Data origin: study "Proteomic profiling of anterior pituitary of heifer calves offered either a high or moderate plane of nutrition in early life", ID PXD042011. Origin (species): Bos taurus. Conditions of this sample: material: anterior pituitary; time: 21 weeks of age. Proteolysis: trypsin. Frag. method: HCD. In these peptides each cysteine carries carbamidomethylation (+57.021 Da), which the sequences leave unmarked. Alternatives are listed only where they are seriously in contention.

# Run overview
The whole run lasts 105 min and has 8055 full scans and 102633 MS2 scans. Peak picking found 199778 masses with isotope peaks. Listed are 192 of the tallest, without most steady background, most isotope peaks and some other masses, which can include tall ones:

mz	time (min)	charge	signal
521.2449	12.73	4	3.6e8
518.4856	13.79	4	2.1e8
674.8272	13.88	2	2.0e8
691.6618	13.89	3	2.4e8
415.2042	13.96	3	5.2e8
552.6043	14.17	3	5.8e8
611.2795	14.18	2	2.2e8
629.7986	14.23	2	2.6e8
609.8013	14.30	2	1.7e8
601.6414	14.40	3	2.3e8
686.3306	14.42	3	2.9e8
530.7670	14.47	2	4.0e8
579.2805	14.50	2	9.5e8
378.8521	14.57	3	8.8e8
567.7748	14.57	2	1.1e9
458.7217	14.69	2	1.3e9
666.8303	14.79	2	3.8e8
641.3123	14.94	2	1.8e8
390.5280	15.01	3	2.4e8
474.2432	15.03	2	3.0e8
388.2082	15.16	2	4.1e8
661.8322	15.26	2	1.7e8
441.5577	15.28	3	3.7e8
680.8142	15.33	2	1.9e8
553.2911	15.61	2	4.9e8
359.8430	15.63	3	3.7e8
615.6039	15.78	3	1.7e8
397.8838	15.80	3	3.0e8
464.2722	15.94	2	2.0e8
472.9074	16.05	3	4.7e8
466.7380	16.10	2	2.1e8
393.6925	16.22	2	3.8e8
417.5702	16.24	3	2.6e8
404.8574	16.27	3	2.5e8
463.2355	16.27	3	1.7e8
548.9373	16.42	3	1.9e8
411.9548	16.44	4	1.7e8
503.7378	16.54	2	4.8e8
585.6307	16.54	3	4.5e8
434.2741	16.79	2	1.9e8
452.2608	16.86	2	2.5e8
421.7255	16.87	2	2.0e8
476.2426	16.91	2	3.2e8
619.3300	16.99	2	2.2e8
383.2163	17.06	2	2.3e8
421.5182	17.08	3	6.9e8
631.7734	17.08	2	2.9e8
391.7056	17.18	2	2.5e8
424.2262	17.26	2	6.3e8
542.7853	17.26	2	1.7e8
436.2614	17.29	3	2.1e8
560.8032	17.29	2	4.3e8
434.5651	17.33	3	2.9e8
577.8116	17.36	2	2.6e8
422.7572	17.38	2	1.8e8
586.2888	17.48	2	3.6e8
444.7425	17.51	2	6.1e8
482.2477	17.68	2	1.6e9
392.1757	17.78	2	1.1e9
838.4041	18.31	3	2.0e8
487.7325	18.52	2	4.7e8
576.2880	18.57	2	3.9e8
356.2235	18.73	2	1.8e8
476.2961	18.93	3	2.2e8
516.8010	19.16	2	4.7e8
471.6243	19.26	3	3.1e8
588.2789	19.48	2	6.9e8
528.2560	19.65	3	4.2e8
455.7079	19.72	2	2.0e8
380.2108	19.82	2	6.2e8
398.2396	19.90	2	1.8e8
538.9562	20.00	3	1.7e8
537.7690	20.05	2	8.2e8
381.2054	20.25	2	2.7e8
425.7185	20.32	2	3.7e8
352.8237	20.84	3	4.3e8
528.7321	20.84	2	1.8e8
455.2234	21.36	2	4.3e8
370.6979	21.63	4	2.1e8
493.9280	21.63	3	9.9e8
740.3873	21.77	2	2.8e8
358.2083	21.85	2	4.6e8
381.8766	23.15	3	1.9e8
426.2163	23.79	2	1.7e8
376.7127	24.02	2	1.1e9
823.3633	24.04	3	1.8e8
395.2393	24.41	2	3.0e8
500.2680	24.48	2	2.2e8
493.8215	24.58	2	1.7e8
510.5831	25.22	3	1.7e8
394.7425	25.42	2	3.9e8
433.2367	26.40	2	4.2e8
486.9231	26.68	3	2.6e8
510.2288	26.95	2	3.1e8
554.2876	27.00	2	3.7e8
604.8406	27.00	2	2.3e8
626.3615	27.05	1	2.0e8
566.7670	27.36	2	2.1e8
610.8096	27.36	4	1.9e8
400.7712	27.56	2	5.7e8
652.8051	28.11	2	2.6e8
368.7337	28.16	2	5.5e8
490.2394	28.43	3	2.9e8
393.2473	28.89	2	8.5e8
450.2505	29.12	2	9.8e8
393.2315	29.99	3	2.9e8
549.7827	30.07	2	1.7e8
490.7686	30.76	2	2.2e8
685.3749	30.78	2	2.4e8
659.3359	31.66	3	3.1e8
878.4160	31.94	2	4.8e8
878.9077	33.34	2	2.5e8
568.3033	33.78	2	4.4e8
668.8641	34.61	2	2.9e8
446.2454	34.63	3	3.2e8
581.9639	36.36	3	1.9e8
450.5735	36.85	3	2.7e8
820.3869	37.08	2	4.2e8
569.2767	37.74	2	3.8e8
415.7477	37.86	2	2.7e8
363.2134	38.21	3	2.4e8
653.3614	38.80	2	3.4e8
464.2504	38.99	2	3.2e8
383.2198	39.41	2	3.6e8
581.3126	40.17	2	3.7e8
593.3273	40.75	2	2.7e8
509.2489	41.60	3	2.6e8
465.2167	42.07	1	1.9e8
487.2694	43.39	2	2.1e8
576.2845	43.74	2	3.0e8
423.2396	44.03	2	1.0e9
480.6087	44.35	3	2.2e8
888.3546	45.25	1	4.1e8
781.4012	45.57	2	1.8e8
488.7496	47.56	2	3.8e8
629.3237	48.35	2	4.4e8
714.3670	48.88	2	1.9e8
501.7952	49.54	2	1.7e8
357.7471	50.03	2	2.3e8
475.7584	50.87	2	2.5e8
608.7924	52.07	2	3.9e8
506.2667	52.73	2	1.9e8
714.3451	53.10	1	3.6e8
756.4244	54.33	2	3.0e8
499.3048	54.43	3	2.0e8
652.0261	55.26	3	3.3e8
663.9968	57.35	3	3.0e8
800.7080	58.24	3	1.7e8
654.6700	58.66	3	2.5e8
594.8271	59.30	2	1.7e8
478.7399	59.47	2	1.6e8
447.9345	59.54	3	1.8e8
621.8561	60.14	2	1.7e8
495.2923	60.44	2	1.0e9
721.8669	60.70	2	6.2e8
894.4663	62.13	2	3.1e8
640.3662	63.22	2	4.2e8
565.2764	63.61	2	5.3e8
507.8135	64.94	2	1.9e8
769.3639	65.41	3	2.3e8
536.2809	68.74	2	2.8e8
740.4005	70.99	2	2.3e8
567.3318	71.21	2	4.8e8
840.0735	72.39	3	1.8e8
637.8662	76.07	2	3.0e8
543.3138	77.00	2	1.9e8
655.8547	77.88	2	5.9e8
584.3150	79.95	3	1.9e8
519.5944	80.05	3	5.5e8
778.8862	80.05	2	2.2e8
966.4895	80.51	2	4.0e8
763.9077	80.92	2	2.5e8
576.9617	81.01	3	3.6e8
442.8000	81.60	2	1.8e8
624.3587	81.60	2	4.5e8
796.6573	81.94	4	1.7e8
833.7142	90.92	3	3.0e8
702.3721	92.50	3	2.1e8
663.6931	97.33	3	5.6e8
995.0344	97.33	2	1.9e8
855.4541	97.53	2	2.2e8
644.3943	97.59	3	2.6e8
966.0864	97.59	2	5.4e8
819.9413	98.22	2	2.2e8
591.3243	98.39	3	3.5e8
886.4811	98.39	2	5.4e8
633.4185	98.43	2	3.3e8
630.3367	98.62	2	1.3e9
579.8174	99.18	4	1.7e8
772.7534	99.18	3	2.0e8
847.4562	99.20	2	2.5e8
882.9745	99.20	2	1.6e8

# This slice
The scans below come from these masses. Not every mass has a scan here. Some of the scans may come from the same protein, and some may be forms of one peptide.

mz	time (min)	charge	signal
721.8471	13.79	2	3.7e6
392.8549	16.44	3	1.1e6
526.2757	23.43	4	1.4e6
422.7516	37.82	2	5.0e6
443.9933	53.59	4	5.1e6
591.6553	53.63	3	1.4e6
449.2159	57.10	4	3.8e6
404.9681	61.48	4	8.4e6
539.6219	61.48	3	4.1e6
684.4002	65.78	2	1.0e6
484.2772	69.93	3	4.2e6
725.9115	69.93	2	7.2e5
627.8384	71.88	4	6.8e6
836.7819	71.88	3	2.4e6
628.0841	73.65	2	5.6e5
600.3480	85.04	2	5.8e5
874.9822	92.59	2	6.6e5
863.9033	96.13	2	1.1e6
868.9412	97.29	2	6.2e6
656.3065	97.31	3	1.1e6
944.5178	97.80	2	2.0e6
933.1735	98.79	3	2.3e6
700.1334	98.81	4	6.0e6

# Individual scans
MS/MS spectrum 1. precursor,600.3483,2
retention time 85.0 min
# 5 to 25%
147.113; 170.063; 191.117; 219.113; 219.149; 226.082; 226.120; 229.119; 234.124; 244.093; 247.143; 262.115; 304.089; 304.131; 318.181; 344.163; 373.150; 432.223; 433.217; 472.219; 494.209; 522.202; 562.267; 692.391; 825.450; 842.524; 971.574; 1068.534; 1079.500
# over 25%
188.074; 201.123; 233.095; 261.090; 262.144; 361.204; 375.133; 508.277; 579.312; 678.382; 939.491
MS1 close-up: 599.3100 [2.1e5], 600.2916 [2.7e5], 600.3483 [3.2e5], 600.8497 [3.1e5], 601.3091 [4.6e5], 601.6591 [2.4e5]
Fragment assignments: 147.11 is y1, 201.12 is a2, 229.12 is b2, 842.52 is y7, 971.57 is y8
Peptide matches:
- DLEDLQILIK [0.35]
Source protein: Aconitate hydratase, mitochondrial (ACO2, P20004), if the peptide is right

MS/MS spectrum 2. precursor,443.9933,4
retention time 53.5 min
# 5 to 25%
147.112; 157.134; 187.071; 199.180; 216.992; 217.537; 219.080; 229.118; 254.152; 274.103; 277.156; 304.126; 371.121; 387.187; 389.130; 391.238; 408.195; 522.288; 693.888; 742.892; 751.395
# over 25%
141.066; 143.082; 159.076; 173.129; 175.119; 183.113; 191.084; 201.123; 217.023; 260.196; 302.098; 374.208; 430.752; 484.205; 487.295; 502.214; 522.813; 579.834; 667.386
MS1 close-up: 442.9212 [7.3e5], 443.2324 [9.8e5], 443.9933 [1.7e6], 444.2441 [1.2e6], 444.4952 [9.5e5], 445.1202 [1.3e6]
Fragment assignments: 141.07 is int(SA-H2O), 159.08 is int(SA), 173.13 is a2, 175.12 is y1, 183.11 is b2-H2O, 187.07 is int(AD), 201.12 is b2, 229.12 is int(DL), 254.15 is b3-H2O, 274.10 is int(SAD), 302.10 is int(ADD), 374.21 is y6 2+, 387.19 is b4, 389.13 is int(SADD), 430.75 is y7 2+, 484.21 is b5-H2O, 487.30 is y8 2+, 502.21 is b5, 522.29 is y4-NH3, 522.81 is y9 2+, 579.83 is y10 2+, 693.89 is y12 2+, 742.89 is y13-NH3 2+
Peptide matches:
- LSADDLNALIAHAHRR [0.99]
Source protein: MICOS complex subunit MIC60 (IMMT, F1MXX0)

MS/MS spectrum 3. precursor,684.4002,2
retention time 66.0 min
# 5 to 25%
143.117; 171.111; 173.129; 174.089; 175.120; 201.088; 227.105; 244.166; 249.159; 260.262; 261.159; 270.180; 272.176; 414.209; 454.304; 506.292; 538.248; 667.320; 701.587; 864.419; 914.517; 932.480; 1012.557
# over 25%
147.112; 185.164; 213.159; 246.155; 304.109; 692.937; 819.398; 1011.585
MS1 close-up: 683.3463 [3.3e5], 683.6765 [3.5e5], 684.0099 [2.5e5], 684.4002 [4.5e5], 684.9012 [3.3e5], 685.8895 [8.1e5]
Fragment assignments: 147.11 is y1, 185.16 is a2, 213.16 is b2, 244.17 is y2, 270.18 is b3, 454.30 is y4, 506.29 is y9 2+, 914.52 is y8, 1011.59 is y9
Peptide matches:
- VLGSPPYTVPLPK [0.99]
Source protein: MICOS complex subunit MIC60 (IMMT, F1MXX0)

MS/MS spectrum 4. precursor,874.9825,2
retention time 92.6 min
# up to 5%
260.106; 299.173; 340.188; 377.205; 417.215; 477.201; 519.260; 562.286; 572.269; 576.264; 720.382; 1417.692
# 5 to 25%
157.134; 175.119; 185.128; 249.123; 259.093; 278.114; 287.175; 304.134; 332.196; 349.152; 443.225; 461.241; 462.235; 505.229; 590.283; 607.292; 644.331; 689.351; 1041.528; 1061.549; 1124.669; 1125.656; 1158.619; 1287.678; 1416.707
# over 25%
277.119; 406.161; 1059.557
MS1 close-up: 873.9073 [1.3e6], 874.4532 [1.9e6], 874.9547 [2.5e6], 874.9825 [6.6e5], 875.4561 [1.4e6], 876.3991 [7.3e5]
Fragment assignments: 260.11 is b2-H2O, 278.11 is b2, 349.15 is b3, 462.24 is b4, 607.29 is b5-H2O, 1124.67 is y11
Peptide matches:
- YNALYPLDGLAVVNVK [0.90]
Source protein: Exocyst complex component 8 (EXOC8, A4IF89)

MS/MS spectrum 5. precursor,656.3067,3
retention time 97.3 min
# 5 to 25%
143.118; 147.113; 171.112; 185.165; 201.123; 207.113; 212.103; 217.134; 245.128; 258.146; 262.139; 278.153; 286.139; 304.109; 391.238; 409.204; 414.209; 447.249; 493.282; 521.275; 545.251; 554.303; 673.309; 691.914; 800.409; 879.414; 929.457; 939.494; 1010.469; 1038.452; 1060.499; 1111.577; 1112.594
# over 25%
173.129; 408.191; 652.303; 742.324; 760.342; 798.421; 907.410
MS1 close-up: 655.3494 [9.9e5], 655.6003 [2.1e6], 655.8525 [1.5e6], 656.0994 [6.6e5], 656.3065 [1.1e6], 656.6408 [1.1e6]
Fragment assignments: 147.11 is y1, 217.13 is int(PF-CO), 245.13 is int(PF), 278.15 is y2, 391.24 is y3, 408.19 is int(PFY), 414.21 is b4, 521.28 is int(PFYL), 545.25 is b5, 554.30 is y4, 673.31 is b6, 742.32 is b7-H2O, 760.34 is b7, 798.42 is y6, 879.41 is a8, 907.41 is b8, 929.46 is y7, 1038.45 is b9, 1060.50 is y8
Peptide matches:
- ARDAMQSFMMPFYLMK [0.99]
Source protein: WW domain binding protein 2 (WBP2, E1BGX4)

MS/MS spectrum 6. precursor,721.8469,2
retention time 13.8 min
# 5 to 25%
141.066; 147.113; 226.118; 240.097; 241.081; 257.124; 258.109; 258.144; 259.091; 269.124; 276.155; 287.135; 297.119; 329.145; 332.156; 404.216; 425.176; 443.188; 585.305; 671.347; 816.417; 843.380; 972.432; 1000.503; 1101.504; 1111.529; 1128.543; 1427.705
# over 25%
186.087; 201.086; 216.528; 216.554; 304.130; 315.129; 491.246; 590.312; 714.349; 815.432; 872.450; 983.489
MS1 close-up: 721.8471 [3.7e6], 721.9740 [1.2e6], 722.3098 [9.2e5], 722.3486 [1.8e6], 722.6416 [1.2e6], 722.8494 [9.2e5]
Fragment assignments: 147.11 is y1, 186.09 is b3, 201.09 is int(AE), 226.12 is int(PQ), 240.10 is int(EQ-H2O), 257.12 is int(QQ), 258.11 is int(EQ), 258.14 is y2-H2O, 276.16 is y2, 287.14 is a4, 297.12 is b4-H2O, 315.13 is b4, 329.15 is int(AEQ), 404.22 is y3, 425.18 is b5-H2O, 443.19 is b5, 491.25 is y4, 590.31 is y5, 815.43 is y7, 872.45 is y8, 983.49 is y9-NH3, 1000.50 is y9, 1111.53 is y10-NH3
Peptide matches:
- GGAEQQGPQVSQEK [0.99]
Source protein: Paralemmin 2 (PALM2, F1N1T3)

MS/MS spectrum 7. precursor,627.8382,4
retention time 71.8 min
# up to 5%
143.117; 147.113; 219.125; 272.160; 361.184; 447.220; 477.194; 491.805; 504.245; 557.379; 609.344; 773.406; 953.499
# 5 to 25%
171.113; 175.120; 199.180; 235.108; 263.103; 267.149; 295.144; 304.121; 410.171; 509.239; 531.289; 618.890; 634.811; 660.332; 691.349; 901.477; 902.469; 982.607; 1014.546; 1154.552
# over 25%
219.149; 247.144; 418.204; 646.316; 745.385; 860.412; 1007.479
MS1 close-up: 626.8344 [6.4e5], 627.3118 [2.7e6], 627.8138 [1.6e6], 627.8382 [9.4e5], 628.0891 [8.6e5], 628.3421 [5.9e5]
Fragment assignments: 147.11 is y1, 447.22 is y4, 634.81 is b11 2+, 660.33 is y6, 691.35 is b12 2+, 773.41 is y7, 901.48 is y9, 953.50 is b8, 1014.55 is y10, 1154.55 is b10
Peptide matches:
- FRGHLDNISNNLLIGAINVENGK [0.90]
Source protein: Aconitate hydratase, mitochondrial (ACO2, P20004)
Apparently also in the isolation window: VFFDVDIGGER, charge 2, m/z 627.31; its peaks: 175.12 is y1, 247.14 is b2, 361.18 is y3, 418.20 is y4, 509.24 is b4, 531.29 is y5, 646.32 is y6, 745.39 is y7, 860.41 is y8, 1007.48 is y9

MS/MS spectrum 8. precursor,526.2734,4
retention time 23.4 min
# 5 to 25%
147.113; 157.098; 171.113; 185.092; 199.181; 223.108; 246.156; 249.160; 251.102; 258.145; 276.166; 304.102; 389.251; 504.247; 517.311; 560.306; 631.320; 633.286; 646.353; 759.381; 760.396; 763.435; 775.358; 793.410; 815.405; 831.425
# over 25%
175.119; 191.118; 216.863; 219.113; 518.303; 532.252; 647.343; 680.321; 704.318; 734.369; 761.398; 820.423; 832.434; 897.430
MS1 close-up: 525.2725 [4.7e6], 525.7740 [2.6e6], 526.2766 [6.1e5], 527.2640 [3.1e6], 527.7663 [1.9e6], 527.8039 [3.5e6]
Fragment assignments: 175.12 is y1, 246.16 is y2, 276.17 is b5-H2O 2+, 504.25 is y4, 633.29 is y5, 704.32 is y6
Peptide matches:
- LRGIEQAVHSHAVAEEEAR [0.90]
Source protein: a variant or close relative of MICOS complex subunit MIC60 (IMMT, F1MXX0)
Apparently also in the isolation window: AFANEQLTR, charge 2, m/z 525.27; its peaks: 219.11 is b2, 389.25 is y3, 517.31 is y4, 646.35 is y5, 760.40 is y6

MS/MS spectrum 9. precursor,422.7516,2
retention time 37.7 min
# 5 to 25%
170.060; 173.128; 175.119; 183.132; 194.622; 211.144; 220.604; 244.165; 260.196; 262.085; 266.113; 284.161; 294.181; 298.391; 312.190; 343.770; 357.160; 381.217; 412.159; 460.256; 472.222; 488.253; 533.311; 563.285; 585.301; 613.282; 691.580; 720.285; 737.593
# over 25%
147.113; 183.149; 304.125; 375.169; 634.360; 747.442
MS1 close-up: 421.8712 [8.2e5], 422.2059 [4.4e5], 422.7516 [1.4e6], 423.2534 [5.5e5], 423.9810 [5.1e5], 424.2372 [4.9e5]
Fragment assignments: 147.11 is y1, 183.15 is a2, 211.14 is b2, 260.20 is y2, 262.09 is int(TC), 294.18 is b3-H2O, 312.19 is b3, 357.16 is int(LTC-H2O), 375.17 is int(LTC), 472.22 is b4, 488.25 is int(LTCI), 533.31 is y4, 585.30 is b5, 634.36 is y5, 747.44 is y6
Peptide matches:
- PLTCIIK [0.99]
Source protein: Aconitate hydratase, mitochondrial (ACO2, P20004)

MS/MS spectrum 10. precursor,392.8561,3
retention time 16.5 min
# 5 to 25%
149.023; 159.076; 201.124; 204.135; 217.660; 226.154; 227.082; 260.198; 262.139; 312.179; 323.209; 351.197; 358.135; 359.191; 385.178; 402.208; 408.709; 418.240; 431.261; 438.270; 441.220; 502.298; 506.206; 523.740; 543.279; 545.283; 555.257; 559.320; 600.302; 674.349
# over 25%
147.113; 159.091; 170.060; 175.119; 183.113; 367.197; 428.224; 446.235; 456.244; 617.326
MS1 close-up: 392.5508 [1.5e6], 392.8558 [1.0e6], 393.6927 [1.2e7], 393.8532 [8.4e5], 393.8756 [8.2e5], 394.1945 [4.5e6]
Fragment assignments: 147.11 is y1, 159.09 is W immonium, 262.14 is y2, 385.18 is b6-NH3 2+, 506.21 is y4
Peptide matches:
- WNELKDEDK [0.90]
Source protein: Transportin 2 (TNPO2, A0A3Q1MEC9)

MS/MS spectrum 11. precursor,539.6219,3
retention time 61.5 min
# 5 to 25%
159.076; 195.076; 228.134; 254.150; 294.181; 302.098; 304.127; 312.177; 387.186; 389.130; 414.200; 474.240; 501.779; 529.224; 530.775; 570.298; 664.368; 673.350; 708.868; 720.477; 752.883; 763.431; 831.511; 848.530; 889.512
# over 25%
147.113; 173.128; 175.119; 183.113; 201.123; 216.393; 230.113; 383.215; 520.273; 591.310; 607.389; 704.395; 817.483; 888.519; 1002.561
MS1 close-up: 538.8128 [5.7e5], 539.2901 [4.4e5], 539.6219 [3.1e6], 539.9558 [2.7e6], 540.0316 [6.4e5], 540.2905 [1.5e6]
Compared with scan 2, the neutral mass is about 156.10 Da lighter. The peaks in common include that scan's b2, b4 and y1. Moved by the same mass, divided by the ion's charge: scan 2's y10 2+ to 501.78 (y9 2+ here).
Fragment assignments: 159.08 is int(SA), 173.13 is a2, 175.12 is y1, 183.11 is b2-H2O, 201.12 is b2, 228.13 is int(LN), 254.15 is b3-H2O, 302.10 is int(ADD), 312.18 is y2, 383.22 is y3, 387.19 is b4, 389.13 is int(SADD), 414.20 is int(DLNA), 501.78 is y9 2+, 520.27 is y4, 591.31 is y5, 673.35 is y12 2+, 704.40 is y6, 708.87 is y13 2+, 817.48 is y7, 888.52 is y8, 1002.56 is y9
Peptide matches:
- LSADDLNALIAHAHR [0.99]
Source protein: MICOS complex subunit MIC60 (IMMT, F1MXX0)

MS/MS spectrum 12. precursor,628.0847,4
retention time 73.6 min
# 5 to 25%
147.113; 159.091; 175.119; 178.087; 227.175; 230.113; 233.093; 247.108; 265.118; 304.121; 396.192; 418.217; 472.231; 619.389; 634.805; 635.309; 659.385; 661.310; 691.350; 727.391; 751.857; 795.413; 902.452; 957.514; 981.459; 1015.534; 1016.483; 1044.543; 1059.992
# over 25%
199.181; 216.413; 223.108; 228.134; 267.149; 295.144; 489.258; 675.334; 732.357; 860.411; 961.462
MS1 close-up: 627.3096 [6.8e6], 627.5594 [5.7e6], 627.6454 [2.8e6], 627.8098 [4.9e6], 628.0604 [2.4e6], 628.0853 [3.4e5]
Relative to scan 7, this peptide measures about 0.99 Da heavier. The peaks in common include scan 7's b11 2+, b12 2+ and y1. Moved by the same mass: scan 7's y6 to 661.31, y9 to 902.45, y10 to 1015.53.
Fragment assignments: 147.11 is y1, 634.81 is b11 2+, 635.31 is b11 2+ isotope, 661.31 is y6, 691.35 is b12 2+, 902.45 is y9, 1015.53 is y10
Peptide matches:
- FRGHLDNISNNLLIGAINVEN(+0.98)GK [0.65]
- FRGHLDNISNNLLIGAIN(+0.98)VENGK [0.20]
Source protein: Aconitate hydratase, mitochondrial (ACO2, P20004)

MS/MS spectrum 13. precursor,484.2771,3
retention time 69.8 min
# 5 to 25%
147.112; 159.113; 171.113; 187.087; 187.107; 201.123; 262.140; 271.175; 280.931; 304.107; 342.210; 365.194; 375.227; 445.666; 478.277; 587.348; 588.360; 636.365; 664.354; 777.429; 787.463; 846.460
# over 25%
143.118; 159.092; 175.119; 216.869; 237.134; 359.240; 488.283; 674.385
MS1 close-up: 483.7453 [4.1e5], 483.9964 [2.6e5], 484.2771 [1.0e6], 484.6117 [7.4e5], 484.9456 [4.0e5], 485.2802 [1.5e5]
Fragment assignments: 159.09 is W immonium, 159.11 is int(SV-CO), 175.12 is y1, 187.11 is int(SV), 201.12 is int(LS), 237.13 is b2, 271.18 is y2-NH3, 342.21 is y3-NH3, 359.24 is y3, 365.19 is b3, 478.28 is b4, 488.28 is y4, 587.35 is y5, 636.37 is a5, 664.35 is b5, 674.39 is y6, 777.43 is b6, 787.46 is y7, 846.46 is b7-H2O
Peptide matches:
- VHQLWLSVEALR [0.99]
Source protein: MICOS complex subunit MIC60 (IMMT, F1MXX0)

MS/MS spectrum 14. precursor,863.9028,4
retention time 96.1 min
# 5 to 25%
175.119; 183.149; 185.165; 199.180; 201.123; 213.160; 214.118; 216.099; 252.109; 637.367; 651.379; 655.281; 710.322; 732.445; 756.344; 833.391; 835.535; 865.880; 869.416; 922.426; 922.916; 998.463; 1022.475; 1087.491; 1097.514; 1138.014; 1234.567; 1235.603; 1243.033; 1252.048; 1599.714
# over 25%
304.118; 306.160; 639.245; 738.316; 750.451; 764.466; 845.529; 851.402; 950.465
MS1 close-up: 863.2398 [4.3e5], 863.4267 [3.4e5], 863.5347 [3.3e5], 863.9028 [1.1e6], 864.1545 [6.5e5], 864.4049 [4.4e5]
Fragment assignments: 175.12 is y1, 185.17 is int(VI-CO), 201.12 is int(SI), 213.16 is int(VI), 214.12 is int(VN), 216.10 is int(NT), 252.11 is b2, 306.16 is y2, 639.25 is b7, 655.28 is y5, 710.32 is a8, 738.32 is b8, 756.34 is y6, 833.39 is b9-H2O, 851.40 is b9, 865.88 is y14 2+, 869.42 is y7, 922.43 is y15 2+, 950.47 is b10, 998.46 is y8, 1022.48 is y17 2+, 1097.51 is y9, 1234.57 is y10, 1243.03 is y21-NH3 2+, 1599.71 is y13
Peptide matches:
- NHSEGGGVIVNNTESILMSYDHVELTFSDMR picked at isotope +1 [0.95]
Source protein: WW domain binding protein 2 (WBP2, E1BGX4)

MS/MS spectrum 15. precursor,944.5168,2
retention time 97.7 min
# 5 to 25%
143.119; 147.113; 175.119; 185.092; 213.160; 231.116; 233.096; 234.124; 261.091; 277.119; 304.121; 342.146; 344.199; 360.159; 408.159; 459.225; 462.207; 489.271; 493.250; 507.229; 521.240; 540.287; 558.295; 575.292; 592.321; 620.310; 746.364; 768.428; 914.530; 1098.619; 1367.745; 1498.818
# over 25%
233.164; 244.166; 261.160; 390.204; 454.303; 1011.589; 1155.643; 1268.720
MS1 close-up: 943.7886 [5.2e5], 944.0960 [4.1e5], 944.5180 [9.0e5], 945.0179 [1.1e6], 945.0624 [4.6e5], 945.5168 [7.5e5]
Relative to scan 3, this peptide measures about 520.23 Da heavier. The peaks in common include that scan's y1, y2, y4, y8 and y9.
Fragment assignments: 147.11 is y1, 185.09 is int(SP), 213.16 is int(VL), 231.12 is int(MV), 233.10 is int(EM-CO), 233.16 is a2, 244.17 is y2, 261.09 is int(EM), 261.16 is b2, 277.12 is int(FE), 342.15 is int(EMV-H2O), 344.20 is int(MVL), 360.16 is int(EMV), 390.20 is b3, 408.16 is int(FEM), 454.30 is y4, 459.23 is int(PPYT), 493.25 is a4, 507.23 is int(FEMV), 521.24 is b4, 558.30 is int(PPYTV), 620.31 is b5, 914.53 is y8, 1011.59 is y9, 1098.62 is y10, 1155.64 is y11, 1268.72 is y12, 1498.82 is y14
Peptide matches:
- LFEMVLGSPPYTVPLPK [0.99]
Source protein: MICOS complex subunit MIC60 (IMMT, F1MXX0)

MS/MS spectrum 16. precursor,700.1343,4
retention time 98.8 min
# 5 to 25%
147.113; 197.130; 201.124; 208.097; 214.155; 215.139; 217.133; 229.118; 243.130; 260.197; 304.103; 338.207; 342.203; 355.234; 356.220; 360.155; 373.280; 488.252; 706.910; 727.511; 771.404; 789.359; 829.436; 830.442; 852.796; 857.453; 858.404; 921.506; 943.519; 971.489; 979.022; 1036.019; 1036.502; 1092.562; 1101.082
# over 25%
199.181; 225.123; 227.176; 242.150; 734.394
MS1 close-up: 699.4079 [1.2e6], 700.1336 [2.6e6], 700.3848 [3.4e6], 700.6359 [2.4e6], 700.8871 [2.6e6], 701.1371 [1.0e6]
Fragment assignments: 147.11 is y1, 199.18 is int(LL-CO), 201.12 is int(DL-CO), 214.16 is a2, 225.12 is b2-NH3, 227.18 is int(LL), 229.12 is int(DL), 242.15 is b2, 260.20 is y2, 338.21 is b3-NH3, 355.23 is b3, 356.22 is int(LLE), 360.16 is int(PFD), 373.28 is y3, 488.25 is int(PFDK), 706.91 is y12 2+, 727.51 is y6, 734.39 is y18 3+, 789.36 is int(PFDKWD), 852.80 is y21 3+, 857.45 is y14 2+, 921.51 is y15 2+, 979.02 is y16 2+, 1036.02 is b17 2+, 1092.56 is b18 2+, 1101.08 is y18 2+
Peptide matches:
- LQLLEPFDKWDGRDLEDLQILIK [0.99]
Source protein: Aconitate hydratase, mitochondrial (ACO2, P20004)

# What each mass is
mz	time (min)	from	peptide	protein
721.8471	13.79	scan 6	GGAEQQGPQVSQEK	PALM2
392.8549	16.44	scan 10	WNELKDEDK	TNPO2
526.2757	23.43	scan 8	LRGIEQAVHSHAVAEEEAR	a variant or close relative of IMMT
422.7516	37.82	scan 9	PLTCIIK	ACO2
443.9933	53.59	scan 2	LSADDLNALIAHAHRR	IMMT
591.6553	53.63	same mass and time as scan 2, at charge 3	LSADDLNALIAHAHRR	IMMT
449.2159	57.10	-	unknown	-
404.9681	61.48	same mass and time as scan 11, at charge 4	LSADDLNALIAHAHR	IMMT
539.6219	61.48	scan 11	LSADDLNALIAHAHR	IMMT
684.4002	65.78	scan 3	VLGSPPYTVPLPK	IMMT
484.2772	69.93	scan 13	VHQLWLSVEALR	IMMT
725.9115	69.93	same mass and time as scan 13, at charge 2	VHQLWLSVEALR	IMMT
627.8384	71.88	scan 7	FRGHLDNISNNLLIGAINVENGK	ACO2
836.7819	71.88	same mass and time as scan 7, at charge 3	FRGHLDNISNNLLIGAINVENGK	ACO2
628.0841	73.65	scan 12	FRGHLDNISNNLLIGAINVEN(+0.98)GK (site uncertain)	ACO2
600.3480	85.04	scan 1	DLEDLQILIK (only a guess)	ACO2, if the peptide is right
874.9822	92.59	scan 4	YNALYPLDGLAVVNVK	EXOC8
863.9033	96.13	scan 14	NHSEGGGVIVNNTESILMSYDHVELTFSDMR picked at isotope +1	WBP2
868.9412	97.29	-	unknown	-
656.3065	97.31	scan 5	ARDAMQSFMMPFYLMK	WBP2
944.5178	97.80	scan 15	LFEMVLGSPPYTVPLPK	IMMT
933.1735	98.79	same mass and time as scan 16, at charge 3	LQLLEPFDKWDGRDLEDLQILIK	ACO2
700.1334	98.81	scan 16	LQLLEPFDKWDGRDLEDLQILIK	ACO2

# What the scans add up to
- Scans 2, 3, 8, 11, 13 and 15: 6 peptides of MICOS complex subunit MIC60 (IMMT, F1MXX0) or of its close relatives.
- Scans 5 and 14: 2 peptides of WW domain binding protein 2 (WBP2, E1BGX4). These scans cover residues 6-36 and 63-78 of its 261 residues.
- Scans 7, 9, 12 and 16: 3 peptides of Aconitate hydratase, mitochondrial (ACO2, P20004). These scans cover residues 565-587, 606-628 and 737-743 of its 780 residues. Scan 1 may belong here too.